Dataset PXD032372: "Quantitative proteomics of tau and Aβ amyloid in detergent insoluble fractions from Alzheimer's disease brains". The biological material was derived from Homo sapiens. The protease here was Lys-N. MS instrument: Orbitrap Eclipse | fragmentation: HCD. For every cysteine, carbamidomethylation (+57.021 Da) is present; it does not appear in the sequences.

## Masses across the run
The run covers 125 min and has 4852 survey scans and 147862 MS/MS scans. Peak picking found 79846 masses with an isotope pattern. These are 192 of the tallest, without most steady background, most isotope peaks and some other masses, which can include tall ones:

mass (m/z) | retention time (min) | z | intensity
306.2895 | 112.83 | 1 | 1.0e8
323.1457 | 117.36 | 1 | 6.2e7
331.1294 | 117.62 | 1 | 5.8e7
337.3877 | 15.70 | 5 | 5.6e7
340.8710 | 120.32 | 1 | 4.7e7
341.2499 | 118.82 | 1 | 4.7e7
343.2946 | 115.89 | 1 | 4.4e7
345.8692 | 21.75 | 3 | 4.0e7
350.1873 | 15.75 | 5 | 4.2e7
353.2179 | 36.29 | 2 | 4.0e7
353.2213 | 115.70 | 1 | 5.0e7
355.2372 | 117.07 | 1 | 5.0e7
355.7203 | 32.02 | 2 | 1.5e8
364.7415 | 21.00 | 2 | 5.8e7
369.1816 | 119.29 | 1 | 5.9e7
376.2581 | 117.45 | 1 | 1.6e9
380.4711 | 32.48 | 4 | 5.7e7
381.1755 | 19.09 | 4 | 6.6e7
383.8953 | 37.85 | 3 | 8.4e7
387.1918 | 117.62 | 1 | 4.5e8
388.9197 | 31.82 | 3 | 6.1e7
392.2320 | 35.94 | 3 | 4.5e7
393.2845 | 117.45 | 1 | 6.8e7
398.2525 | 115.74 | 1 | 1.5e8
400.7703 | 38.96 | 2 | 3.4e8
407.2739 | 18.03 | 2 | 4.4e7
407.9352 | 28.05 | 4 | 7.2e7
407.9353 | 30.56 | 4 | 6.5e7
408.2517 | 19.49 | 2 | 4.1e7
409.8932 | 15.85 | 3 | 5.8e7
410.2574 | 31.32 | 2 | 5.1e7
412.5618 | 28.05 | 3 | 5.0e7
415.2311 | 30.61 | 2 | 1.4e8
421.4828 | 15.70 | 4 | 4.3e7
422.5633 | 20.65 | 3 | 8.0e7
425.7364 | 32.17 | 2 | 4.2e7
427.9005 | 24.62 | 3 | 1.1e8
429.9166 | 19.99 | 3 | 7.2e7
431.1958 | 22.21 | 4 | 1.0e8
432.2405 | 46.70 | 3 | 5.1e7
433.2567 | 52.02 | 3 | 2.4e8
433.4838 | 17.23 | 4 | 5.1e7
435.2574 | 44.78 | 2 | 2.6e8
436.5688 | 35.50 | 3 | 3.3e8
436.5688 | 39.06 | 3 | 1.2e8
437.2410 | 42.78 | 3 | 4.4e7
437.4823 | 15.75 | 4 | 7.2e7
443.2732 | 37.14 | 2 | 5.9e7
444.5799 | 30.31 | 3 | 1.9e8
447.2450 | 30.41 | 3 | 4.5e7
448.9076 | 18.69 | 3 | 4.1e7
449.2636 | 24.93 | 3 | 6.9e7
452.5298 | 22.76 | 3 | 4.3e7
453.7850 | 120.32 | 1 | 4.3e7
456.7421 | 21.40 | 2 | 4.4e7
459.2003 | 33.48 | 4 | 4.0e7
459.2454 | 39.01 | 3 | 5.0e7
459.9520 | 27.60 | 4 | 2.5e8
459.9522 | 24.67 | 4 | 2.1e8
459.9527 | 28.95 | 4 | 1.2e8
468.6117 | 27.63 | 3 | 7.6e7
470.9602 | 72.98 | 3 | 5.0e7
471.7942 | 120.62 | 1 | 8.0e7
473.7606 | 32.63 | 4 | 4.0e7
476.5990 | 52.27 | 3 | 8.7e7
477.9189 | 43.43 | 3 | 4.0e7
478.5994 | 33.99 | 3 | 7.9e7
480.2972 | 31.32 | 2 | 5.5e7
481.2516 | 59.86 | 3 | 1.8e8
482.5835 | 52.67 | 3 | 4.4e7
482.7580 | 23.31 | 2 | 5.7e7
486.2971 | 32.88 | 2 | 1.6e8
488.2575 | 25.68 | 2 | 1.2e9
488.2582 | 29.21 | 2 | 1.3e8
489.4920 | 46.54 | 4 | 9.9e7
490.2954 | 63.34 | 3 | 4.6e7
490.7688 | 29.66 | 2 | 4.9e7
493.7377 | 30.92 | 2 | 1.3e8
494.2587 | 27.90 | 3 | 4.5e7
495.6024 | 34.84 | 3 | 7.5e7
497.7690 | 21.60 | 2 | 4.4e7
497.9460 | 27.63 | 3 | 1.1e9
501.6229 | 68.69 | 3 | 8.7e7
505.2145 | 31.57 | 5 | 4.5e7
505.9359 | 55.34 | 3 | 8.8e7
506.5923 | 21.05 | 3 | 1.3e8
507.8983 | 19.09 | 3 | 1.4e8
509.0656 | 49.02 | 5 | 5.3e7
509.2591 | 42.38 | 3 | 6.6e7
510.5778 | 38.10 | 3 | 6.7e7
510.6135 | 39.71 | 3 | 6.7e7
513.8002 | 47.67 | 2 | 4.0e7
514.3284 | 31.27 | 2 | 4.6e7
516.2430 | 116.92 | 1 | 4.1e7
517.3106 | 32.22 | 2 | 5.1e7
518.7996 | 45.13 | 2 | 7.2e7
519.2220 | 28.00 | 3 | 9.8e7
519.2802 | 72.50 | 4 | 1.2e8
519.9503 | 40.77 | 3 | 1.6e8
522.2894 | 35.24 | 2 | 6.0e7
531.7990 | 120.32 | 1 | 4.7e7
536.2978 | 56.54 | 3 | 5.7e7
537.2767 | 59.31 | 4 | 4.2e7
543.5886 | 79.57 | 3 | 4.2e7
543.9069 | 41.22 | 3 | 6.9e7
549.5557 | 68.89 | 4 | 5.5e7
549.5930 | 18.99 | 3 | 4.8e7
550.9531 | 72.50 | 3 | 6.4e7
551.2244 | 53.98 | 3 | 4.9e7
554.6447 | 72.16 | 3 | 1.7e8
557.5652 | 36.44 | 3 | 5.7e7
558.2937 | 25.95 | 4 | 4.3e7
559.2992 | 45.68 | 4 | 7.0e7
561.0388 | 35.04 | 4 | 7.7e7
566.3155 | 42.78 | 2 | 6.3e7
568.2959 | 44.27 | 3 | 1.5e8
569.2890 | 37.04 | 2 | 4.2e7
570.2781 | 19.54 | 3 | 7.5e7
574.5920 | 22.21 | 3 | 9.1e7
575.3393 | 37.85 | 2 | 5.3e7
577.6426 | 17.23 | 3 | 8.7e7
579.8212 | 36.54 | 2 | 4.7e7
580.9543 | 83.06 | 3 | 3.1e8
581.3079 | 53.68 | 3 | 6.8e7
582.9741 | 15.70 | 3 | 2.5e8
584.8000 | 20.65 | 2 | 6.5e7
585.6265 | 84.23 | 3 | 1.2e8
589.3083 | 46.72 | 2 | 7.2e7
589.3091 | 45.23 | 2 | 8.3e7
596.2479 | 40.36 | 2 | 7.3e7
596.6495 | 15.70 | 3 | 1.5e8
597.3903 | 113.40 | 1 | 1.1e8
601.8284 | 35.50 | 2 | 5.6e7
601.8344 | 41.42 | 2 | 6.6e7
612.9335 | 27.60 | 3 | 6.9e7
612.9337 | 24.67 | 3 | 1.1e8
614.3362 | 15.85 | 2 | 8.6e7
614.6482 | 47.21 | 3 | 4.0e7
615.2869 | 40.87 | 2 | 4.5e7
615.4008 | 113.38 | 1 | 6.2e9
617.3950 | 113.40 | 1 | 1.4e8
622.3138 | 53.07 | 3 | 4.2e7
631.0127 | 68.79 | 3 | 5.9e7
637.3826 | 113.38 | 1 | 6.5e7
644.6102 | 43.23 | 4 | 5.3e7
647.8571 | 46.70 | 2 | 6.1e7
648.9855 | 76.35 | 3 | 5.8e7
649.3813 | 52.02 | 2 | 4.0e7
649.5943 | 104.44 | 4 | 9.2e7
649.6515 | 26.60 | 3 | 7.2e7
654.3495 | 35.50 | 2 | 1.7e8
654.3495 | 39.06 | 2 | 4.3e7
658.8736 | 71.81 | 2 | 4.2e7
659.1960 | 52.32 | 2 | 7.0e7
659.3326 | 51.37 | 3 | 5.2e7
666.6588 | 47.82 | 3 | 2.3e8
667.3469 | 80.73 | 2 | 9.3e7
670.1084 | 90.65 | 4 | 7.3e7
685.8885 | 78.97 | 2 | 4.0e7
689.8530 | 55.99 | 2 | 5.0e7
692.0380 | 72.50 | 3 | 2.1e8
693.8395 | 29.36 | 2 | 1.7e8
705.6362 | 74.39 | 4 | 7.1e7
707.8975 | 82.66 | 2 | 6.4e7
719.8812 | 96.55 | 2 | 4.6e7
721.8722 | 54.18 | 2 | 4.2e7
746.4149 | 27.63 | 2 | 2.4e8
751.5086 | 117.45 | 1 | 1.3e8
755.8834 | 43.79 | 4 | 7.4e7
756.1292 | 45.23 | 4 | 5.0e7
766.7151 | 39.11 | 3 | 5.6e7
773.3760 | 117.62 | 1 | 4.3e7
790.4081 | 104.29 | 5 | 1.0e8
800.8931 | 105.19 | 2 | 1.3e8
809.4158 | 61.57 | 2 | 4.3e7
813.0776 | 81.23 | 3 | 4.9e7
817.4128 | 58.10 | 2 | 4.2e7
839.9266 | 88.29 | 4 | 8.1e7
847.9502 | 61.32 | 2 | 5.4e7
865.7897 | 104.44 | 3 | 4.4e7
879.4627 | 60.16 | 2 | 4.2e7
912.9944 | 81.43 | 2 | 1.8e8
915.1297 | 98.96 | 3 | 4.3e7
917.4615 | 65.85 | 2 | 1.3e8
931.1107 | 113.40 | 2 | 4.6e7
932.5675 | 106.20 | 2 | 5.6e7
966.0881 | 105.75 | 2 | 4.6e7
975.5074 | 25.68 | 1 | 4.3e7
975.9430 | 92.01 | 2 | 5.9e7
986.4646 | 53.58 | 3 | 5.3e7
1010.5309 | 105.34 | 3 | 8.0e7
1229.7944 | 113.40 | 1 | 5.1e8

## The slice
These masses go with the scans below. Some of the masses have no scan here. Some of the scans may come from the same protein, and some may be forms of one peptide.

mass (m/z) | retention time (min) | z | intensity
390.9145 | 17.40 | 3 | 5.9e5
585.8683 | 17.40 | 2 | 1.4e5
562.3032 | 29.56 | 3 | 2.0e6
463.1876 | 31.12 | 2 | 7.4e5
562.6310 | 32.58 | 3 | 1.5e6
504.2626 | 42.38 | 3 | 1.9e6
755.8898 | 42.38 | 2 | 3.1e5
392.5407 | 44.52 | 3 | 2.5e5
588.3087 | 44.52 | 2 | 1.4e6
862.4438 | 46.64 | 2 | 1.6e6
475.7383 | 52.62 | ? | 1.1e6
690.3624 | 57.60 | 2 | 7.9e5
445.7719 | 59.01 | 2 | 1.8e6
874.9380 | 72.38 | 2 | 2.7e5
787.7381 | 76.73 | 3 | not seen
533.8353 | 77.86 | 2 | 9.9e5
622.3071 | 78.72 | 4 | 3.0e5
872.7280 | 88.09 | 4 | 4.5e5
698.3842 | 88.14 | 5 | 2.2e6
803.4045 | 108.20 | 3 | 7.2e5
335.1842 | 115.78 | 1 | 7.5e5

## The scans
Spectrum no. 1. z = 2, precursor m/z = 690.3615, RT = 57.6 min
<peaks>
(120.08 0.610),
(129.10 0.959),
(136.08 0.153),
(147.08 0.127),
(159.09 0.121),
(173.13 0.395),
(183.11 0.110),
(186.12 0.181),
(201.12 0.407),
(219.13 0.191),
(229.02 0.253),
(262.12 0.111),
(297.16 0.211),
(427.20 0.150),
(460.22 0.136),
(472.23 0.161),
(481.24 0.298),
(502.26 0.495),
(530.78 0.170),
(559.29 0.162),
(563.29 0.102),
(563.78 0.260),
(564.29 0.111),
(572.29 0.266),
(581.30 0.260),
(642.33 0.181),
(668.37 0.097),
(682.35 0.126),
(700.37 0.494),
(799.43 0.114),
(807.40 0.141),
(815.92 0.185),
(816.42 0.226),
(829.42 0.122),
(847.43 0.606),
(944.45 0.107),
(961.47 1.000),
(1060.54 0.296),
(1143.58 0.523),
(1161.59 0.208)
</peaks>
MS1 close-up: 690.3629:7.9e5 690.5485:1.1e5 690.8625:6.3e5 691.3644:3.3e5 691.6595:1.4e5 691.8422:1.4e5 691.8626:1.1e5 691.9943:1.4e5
First choice: KSTGGAPTFNVTVT
Reliability: highly likely, 90%
Lower-ranked matches: none
Protein: Profilin-1 (PFN1, P07737)
Explained peaks: [(120.08, "imm(F)"), (201.12, "y2-18"), (219.13, "y2"), (262.12, "int(FN)"), (460.22, "int(PTFN)"), (472.23, "b10-18(2+)"), (481.24, "b10(2+)"), (502.26, "b6"), (530.78, "b11(2+)"), (559.29, "int(PTFNV)"), (572.29, "b12-18(2+)"), (581.30, "b12(2+)"), (682.35, "b8-18"), (700.37, "b8"), (829.42, "b9-18"), (847.43, "b9"), (944.45, "b10-17"), (961.47, "b10"), (1060.54, "b11"), (1143.58, "b12-18"), (1161.59, "b12")]

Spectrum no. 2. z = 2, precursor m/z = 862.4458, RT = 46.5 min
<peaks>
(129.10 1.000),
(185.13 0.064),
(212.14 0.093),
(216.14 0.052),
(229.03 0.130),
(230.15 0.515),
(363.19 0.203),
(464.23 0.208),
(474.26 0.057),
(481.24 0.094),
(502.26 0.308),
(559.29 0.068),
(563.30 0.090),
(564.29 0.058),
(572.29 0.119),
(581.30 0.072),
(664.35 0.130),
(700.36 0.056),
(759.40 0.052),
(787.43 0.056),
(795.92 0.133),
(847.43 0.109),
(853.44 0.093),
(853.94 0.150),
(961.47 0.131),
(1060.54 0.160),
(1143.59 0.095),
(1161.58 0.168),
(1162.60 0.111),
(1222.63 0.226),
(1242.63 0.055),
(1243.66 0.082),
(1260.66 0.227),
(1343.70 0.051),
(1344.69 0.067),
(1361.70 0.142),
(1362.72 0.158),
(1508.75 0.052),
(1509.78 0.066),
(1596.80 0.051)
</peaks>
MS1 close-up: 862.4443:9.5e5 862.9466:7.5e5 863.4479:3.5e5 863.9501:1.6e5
Compared with scan 1, the neutral mass is about 344.17 Da heavier. The peaks in common include that scan's b6, b8, b9, b10, b10(2+), b11, b12 and b12(2+). Moved by the same mass: that scan's y2 to 563.30 (y5 here).
First choice: KSTGGAPTFNVTVTKTD
Reliability: almost certain, 99%
Lower-ranked matches: none
Protein: Profilin-1 (PFN1, P07737)
Explained peaks: [(212.14, "int(TK-18)"), (216.14, "b2"), (230.15, "int(TK)"), (363.19, "y3"), (464.23, "y4"), (474.26, "a6"), (481.24, "b10(2+)"), (502.26, "b6"), (559.29, "int(PTFNV)"), (563.30, "y5"), (572.29, "b12-18(2+)"), (581.30, "b12(2+)"), (664.35, "y6"), (700.36, "b8"), (795.92, "b16(2+)"), (847.43, "b9"), (853.44, "precursor-18(2+)"), (853.94, "precursor-17(2+)"), (961.47, "b10"), (1060.54, "b11"), (1143.59, "b12-18"), (1161.58, "b12"), (1222.63, "y11"), (1242.63, "b13-18"), (1260.66, "b13"), (1343.70, "b14-18"), (1344.69, "b14-17"), (1361.70, "b14"), (1508.75, "y15")]

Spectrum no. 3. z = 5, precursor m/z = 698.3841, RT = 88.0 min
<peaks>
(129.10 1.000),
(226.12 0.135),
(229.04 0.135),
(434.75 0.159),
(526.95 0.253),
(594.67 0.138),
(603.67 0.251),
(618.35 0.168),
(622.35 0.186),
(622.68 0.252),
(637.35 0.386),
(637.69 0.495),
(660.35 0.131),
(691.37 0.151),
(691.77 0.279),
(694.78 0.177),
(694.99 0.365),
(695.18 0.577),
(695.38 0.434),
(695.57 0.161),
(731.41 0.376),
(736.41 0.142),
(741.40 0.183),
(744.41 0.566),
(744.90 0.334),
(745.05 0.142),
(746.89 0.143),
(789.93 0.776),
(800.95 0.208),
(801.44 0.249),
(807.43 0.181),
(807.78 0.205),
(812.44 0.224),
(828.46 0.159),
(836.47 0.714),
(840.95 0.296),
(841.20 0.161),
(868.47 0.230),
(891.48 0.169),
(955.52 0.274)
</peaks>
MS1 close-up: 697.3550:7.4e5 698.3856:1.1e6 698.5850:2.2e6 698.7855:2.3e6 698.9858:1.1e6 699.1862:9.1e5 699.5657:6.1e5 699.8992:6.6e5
First choice: KNSPLVSRLTLYDIAHTPGVAADLSHIETKAAV
Reliability: highly likely, 90%
Lower-ranked matches: none
Protein: Malate dehydrogenase, mitochondrial (MDH2, P40926)
Explained peaks: [(226.12, "b2-17"), (434.75, "y8(2+)"), (526.95, "y16(3+)"), (603.67, "b16(3+)"), (618.35, "y6"), (622.35, "b6-17"), (637.35, "b17(3+)"), (637.69, "b17(3+) iso1"), (694.78, "precursor-18(5+)"), (741.40, "y15(2+)"), (744.41, "b13(2+)"), (789.93, "y16(2+)"), (800.95, "b14(2+)"), (807.43, "b23(3+)"), (836.47, "b15(2+)"), (868.47, "y8"), (955.52, "y9")]

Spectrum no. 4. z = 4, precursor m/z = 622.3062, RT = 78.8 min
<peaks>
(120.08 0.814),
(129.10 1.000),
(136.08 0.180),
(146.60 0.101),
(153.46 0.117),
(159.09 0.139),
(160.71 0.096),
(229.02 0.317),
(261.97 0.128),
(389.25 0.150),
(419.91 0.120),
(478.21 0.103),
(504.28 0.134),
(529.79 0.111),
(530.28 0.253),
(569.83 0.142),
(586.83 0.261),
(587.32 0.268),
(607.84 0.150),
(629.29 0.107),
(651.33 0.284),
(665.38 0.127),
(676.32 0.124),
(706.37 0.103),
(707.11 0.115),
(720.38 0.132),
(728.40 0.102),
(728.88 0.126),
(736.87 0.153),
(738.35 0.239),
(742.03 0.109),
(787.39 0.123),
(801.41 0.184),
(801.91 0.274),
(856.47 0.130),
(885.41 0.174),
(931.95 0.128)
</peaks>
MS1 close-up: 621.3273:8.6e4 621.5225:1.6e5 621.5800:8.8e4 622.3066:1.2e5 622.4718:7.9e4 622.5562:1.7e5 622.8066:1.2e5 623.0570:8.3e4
First choice: KCSVIRDSLLQDGEFSM(ox)DLRT
Reliability: highly likely, 90%
Lower-ranked matches: none
Protein: Profilin-1 (PFN1, P07737)
Explained peaks: [(120.08, "imm(F)"), (389.25, "y3"), (504.28, "y4"), (530.28, "b9(2+)"), (586.83, "b10(2+)"), (587.32, "b10(2+) iso1"), (651.33, "y5"), (736.87, "b13(2+)"), (738.35, "y6"), (801.41, "b14(2+)"), (801.91, "b14(2+) iso1"), (885.41, "y7")]

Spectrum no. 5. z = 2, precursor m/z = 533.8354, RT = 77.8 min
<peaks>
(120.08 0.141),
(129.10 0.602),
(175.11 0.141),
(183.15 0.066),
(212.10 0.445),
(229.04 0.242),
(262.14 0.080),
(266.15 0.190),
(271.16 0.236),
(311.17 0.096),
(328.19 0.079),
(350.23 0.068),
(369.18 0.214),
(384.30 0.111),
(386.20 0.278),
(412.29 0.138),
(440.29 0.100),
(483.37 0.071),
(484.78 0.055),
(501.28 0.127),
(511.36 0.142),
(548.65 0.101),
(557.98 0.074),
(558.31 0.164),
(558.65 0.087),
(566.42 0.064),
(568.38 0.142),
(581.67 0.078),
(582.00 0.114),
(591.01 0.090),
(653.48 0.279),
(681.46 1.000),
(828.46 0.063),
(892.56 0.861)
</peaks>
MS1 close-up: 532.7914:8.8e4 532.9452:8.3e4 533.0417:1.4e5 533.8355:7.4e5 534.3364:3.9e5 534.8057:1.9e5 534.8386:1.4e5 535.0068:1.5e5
First choice: KIGIVGLPNVG
Reliability: almost certain, 99%
Lower-ranked matches: none
Protein: Obg-like ATPase 1 (OLA1, Q9NTK5)
Explained peaks: [(175.11, "y2"), (212.10, "int(PN)"), (311.17, "int(PNV)"), (369.18, "y4-17"), (384.30, "a4"), (386.20, "y4"), (412.29, "b4"), (483.37, "a5"), (511.36, "b5"), (568.38, "b6"), (681.46, "b7"), (892.56, "b9")]

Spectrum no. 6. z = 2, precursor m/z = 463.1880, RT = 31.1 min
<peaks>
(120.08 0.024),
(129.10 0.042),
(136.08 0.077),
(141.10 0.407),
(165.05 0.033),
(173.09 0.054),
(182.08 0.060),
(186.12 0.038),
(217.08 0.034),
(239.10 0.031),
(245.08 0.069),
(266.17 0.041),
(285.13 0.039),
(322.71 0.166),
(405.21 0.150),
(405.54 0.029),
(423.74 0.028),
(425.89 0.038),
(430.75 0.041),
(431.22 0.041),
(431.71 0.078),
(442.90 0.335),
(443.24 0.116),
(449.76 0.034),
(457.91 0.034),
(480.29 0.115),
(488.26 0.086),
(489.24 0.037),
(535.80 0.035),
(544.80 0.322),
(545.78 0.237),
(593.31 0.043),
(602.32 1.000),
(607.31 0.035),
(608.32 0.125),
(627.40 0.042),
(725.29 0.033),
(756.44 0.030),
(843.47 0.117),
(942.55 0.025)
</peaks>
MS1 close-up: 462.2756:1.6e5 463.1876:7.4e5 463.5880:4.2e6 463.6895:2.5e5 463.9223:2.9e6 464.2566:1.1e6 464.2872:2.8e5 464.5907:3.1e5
First choice: no peptide assigned

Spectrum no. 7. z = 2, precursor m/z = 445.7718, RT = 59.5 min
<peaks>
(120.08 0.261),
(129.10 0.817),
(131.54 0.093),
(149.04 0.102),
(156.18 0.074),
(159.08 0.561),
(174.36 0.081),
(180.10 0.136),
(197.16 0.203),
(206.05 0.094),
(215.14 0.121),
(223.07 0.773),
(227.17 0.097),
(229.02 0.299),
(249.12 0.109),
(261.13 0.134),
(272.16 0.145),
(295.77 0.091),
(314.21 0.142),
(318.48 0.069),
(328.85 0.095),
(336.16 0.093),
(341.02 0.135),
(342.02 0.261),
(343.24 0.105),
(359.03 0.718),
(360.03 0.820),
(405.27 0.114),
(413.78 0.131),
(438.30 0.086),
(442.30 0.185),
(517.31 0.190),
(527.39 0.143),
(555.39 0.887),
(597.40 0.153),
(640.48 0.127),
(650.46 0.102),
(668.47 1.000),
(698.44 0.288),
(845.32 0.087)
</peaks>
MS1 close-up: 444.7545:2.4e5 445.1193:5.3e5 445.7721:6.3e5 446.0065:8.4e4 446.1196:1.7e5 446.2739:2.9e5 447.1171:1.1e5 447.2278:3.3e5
First choice: KTLVLLM(ox)G
Reliability: almost certain, 99%
Lower-ranked matches: none
Protein: Profilin-1 (PFN1, P07737)
Explained peaks: [(159.08, "y2-64"), (223.07, "y2"), (272.16, "y3-64"), (314.21, "int(TLV)"), (336.16, "y3"), (343.24, "b3"), (413.78, "precursor-64(2+)"), (442.30, "b4"), (527.39, "a5"), (555.39, "b5"), (597.40, "y6-64"), (640.48, "a6"), (650.46, "b6-18"), (668.47, "b6"), (698.44, "y7-64")]

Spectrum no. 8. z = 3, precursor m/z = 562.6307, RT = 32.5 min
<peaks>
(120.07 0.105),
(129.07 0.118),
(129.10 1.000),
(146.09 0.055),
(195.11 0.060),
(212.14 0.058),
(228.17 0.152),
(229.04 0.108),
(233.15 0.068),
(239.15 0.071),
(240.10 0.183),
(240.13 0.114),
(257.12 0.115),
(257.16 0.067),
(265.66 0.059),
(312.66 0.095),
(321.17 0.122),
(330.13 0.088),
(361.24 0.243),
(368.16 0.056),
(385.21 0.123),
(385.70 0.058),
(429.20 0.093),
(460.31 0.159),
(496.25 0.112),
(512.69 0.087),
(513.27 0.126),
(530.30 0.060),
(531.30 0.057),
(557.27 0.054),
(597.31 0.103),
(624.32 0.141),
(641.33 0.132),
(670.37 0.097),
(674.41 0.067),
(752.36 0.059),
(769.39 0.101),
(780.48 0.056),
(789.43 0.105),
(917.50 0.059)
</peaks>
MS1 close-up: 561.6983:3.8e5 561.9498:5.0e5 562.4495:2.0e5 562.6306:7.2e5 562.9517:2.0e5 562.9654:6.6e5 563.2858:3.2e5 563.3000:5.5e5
First choice: KQQQQQQN(deam)DVVKLT
Reliability: almost certain, 98%
Lower-ranked matches: none
Protein: Ras-related protein Rab-35 (RAB35, Q15286)
Explained peaks: [(120.07, "y1"), (228.17, "int(VK)"), (233.15, "y2"), (239.15, "b2-18"), (240.13, "b2-17"), (257.12, "int(QQ)"), (257.16, "b2"), (312.66, "b5-17(2+)"), (321.17, "b5(2+)"), (330.13, "int(N(deam)DV)"), (361.24, "y3"), (385.21, "b3"), (429.20, "int(N(deam)DVV)"), (460.31, "y4"), (496.25, "b4-17"), (513.27, "b4"), (624.32, "b5-17"), (641.33, "b5"), (674.41, "y6"), (752.36, "b6-17"), (769.39, "b6"), (789.43, "y7"), (917.50, "y8")]

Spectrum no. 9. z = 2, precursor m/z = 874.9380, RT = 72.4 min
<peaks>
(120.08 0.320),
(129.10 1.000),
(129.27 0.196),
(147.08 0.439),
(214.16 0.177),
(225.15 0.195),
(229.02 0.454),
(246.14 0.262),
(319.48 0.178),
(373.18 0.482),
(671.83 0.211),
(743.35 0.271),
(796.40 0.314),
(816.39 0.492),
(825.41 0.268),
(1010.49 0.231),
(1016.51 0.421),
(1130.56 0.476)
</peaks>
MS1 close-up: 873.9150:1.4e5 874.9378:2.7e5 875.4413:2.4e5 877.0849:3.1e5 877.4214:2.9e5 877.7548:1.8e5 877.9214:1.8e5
First choice: KAMDQEITVNPQFVQ isolated at M+1
Reliability: highly likely, 90%
Lower-ranked matches: none
Protein: COP9 signalosome complex subunit 3 (COPS3, Q9UNS2)
Explained peaks: [(120.08, "imm(F)"), (147.08, "y1"), (246.14, "y2"), (373.18, "int(PQF)"), (743.35, "b13-17(2+)"), (816.39, "b7"), (1016.51, "b9"), (1130.56, "b10")]

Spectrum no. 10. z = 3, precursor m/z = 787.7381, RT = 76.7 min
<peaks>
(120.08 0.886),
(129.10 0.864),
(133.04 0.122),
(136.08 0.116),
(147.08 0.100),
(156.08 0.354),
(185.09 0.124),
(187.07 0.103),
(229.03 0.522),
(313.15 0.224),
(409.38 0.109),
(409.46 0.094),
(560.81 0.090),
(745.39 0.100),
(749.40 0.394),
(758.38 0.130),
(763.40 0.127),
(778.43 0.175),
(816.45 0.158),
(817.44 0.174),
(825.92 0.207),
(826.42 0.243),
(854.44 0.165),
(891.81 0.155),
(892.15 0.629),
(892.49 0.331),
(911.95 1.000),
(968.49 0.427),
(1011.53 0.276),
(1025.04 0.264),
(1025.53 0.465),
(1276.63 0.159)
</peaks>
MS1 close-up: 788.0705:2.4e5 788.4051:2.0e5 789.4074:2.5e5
First choice: KYRQQGRNYIVEDGDIIFF
Reliability: highly likely, 90%
Lower-ranked matches: none
Protein: Obg-like ATPase 1 (OLA1, Q9NTK5)
Explained peaks: [(120.08, "imm(F)"), (136.08, "imm(Y)"), (313.15, "y2"), (825.92, "b13(2+)"), (826.42, "b13(2+) iso1"), (854.44, "b14(2+)"), (911.95, "b15(2+)"), (968.49, "b16(2+)"), (1025.04, "b17(2+)"), (1025.53, "b17(2+) iso1")]

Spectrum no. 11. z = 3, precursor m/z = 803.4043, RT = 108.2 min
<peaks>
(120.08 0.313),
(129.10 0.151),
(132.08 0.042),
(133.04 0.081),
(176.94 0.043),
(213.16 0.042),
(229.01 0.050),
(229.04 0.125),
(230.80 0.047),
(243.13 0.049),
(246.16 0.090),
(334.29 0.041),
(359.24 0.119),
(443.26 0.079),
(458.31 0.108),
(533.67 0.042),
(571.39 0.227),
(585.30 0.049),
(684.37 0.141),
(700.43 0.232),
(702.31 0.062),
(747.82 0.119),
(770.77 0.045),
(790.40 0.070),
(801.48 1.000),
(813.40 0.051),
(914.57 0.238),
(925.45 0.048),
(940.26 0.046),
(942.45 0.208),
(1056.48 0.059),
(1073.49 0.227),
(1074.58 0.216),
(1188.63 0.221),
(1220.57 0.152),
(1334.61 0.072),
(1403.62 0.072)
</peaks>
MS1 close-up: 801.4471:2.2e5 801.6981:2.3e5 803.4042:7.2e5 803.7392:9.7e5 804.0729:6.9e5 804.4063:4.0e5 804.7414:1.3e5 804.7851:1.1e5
First choice: KENVNVEEMFNCITELVLRA
Reliability: almost certain, 99%
Lower-ranked matches: none
Protein: Ras-related protein Rab-35 (RAB35, Q15286)
Explained peaks: [(120.08, "imm(F)"), (133.04, "imm(C(cam))"), (243.13, "int(EL)"), (246.16, "y2"), (359.24, "y3"), (458.31, "y4"), (571.39, "y5"), (585.30, "b5"), (684.37, "b6"), (700.43, "y6"), (747.82, "b12(2+)"), (801.48, "y7"), (813.40, "b7"), (914.57, "y8"), (942.45, "b8"), (1056.48, "b9-17"), (1073.49, "b9"), (1074.58, "y9"), (1188.63, "y10"), (1220.57, "b10"), (1334.61, "b11")]

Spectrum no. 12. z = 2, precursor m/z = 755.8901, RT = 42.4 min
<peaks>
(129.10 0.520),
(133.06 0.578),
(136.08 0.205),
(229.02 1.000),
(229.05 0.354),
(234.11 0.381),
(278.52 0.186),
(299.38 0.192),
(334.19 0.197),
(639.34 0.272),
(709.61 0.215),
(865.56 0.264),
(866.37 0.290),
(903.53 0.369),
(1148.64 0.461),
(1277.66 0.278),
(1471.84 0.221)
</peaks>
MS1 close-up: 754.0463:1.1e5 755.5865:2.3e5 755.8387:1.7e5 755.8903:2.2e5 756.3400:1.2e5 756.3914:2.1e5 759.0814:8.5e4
First choice: KKGVLETFSGTETN
Reliability: highly likely, 90%
Lower-ranked matches: none
Protein: GTP:AMP phosphotransferase AK3, mitochondrial (AK3, Q9UIJ7)
Explained peaks: [(133.06, "y1"), (234.11, "y2"), (639.34, "b12(2+)"), (903.53, "b8"), (1148.64, "b11"), (1277.66, "b12")]

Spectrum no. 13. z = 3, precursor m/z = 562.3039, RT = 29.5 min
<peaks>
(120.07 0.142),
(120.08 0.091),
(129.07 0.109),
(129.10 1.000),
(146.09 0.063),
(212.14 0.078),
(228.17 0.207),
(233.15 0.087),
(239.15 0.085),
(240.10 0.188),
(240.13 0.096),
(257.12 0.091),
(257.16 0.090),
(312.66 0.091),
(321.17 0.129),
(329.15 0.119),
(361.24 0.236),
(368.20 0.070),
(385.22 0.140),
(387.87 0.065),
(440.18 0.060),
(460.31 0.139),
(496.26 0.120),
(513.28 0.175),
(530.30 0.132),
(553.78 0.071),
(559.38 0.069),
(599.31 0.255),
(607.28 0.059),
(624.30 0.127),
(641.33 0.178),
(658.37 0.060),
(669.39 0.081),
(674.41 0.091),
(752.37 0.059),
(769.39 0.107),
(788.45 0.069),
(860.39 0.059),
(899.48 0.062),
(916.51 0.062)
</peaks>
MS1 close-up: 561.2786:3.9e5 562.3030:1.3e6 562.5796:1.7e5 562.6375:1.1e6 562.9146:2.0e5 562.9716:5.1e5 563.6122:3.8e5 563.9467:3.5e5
Relative to scan 8, the neutral mass is about 0.98 Da lighter. Recurring here: that scan's b5, b5(2+), b6, y1, y2, y3, y4 and y6. Moved by the same mass: scan 8's y7 to 788.45, y8 to 916.51.
First choice: KQQQQQQNDVVKLT
Reliability: almost certain, 99%
Lower-ranked matches: none
Protein: Ras-related protein Rab-35 (RAB35, Q15286)
Explained peaks: [(120.07, "y1"), (120.08, "b2-18(2+)"), (228.17, "int(VK)"), (233.15, "y2"), (239.15, "b2-18"), (240.13, "b2-17"), (257.12, "int(QQ)"), (257.16, "b2"), (312.66, "b5-17(2+)"), (321.17, "b5(2+)"), (329.15, "int(NDV)"), (361.24, "y3"), (368.20, "b3-17"), (385.22, "b3"), (460.31, "y4"), (496.26, "b4-17"), (513.28, "b4"), (559.38, "y5"), (624.30, "b5-17"), (641.33, "b5"), (674.41, "y6"), (752.37, "b6-17"), (769.39, "b6"), (788.45, "y7"), (899.48, "y8-17"), (916.51, "y8")]

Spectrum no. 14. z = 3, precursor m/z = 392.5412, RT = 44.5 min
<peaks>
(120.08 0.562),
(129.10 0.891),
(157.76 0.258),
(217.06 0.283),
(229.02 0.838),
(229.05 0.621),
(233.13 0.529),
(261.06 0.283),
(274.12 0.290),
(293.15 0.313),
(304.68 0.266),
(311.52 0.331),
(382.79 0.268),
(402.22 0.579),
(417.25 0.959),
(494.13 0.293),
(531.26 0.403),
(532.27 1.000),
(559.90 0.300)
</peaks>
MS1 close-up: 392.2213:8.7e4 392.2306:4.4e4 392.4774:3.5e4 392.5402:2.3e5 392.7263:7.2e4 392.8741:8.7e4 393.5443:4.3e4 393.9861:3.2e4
First choice: KCIELDERL
Reliability: almost certain, 99%
Lower-ranked matches: none
Protein: COP9 signalosome complex subunit 3 (COPS3, Q9UNS2)
Explained peaks: [(402.22, "b3"), (417.25, "y3"), (531.26, "b4"), (532.27, "y4")]

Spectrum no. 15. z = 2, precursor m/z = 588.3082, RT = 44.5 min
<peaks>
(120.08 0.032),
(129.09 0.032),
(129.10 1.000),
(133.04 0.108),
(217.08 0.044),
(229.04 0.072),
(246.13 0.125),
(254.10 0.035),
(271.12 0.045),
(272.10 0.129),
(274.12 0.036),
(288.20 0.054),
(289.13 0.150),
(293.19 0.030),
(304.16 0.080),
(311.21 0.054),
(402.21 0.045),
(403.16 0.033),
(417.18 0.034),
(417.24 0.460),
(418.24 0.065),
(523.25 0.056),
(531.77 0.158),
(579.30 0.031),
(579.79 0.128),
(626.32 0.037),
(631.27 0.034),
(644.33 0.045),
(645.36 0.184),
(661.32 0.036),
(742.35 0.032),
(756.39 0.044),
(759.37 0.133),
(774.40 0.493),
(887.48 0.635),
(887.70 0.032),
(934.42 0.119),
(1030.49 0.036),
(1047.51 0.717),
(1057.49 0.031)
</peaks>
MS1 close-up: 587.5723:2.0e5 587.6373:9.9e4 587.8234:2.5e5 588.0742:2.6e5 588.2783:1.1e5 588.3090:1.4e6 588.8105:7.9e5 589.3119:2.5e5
First choice: KCIELDERL
Reliability: almost certain, 99%
Lower-ranked matches: none
Protein: COP9 signalosome complex subunit 3 (COPS3, Q9UNS2)
Explained peaks: [(133.04, "imm(C(cam))"), (246.13, "int(CI-28)"), (271.12, "b2-18"), (272.10, "b2-17"), (274.12, "int(CI)"), (288.20, "y2"), (289.13, "b2"), (402.21, "b3"), (403.16, "int(CIE)"), (417.24, "y3"), (579.30, "precursor-18(2+)"), (579.79, "precursor-17(2+)"), (645.36, "y5"), (742.35, "b6-17"), (756.39, "y6-18"), (759.37, "b6"), (774.40, "y6"), (887.48, "y7"), (1030.49, "y8-17"), (1047.51, "y8")]

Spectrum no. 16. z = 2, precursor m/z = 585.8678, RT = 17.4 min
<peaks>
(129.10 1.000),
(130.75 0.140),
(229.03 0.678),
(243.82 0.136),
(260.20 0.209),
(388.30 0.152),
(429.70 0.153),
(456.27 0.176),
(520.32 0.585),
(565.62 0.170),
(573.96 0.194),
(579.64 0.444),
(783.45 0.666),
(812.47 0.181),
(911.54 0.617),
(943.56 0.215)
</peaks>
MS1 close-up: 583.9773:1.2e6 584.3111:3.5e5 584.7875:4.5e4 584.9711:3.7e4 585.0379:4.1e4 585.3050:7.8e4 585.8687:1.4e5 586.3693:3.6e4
First choice: KVAVRGGDKKL
Reliability: highly likely, 90%
Lower-ranked matches: none
Protein: Obg-like ATPase 1 (OLA1, Q9NTK5)
Explained peaks: [(260.20, "y2"), (388.30, "y3"), (456.27, "b9(2+)"), (520.32, "b10(2+)"), (783.45, "b8"), (911.54, "b9")]

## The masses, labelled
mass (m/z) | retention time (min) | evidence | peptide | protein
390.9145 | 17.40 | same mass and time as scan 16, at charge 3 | KVAVRGGDKKL | OLA1
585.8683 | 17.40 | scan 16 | KVAVRGGDKKL | OLA1
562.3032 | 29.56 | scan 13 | KQQQQQQNDVVKLT | RAB35
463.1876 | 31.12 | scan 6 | unlabelled | -
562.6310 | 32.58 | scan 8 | KQQQQQQN(deam)DVVKLT | RAB35
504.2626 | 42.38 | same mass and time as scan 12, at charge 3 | KKGVLETFSGTETN | AK3
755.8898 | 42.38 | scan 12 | KKGVLETFSGTETN | AK3
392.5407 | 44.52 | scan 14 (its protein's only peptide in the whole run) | KCIELDERL | COPS3 (rests on one peptide)
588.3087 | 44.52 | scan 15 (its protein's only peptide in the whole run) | KCIELDERL | COPS3 (rests on one peptide)
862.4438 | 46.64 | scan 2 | KSTGGAPTFNVTVTKTD | PFN1
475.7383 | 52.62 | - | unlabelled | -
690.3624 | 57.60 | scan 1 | KSTGGAPTFNVTVT | PFN1
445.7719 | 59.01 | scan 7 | KTLVLLM(ox)G | PFN1
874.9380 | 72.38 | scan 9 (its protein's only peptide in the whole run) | KAMDQEITVNPQFVQ isolated at M+1 | COPS3 (rests on one peptide)
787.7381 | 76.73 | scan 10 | KYRQQGRNYIVEDGDIIFF | OLA1
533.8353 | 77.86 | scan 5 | KIGIVGLPNVG | OLA1
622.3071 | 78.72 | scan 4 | KCSVIRDSLLQDGEFSM(ox)DLRT | PFN1
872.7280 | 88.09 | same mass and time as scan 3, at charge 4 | KNSPLVSRLTLYDIAHTPGVAADLSHIETKAAV | MDH2
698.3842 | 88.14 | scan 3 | KNSPLVSRLTLYDIAHTPGVAADLSHIETKAAV | MDH2
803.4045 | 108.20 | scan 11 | KENVNVEEMFNCITELVLRA | RAB35
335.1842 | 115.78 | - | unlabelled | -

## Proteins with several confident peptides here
- Scans 1, 2, 4 and 7: 4 peptides of Profilin-1 (PFN1, P07737). These scans cover residues 70-115 of its 140 residues.
- Scans 5, 10 and 16: 3 peptides of Obg-like ATPase 1 (OLA1, Q9NTK5). These scans cover residues 24-34, 169-179 and 367-385 of its 396 residues.
- Scans 8, 11 and 13: 2 peptides of Ras-related protein Rab-35 (RAB35, Q15286). These scans cover residues 152-171 and 178-191 of its 201 residues.
- Scans 9, 14 and 15: 2 peptides of COP9 signalosome complex subunit 3 (COPS3, Q9UNS2). These scans cover residues 382-405 of its 423 residues.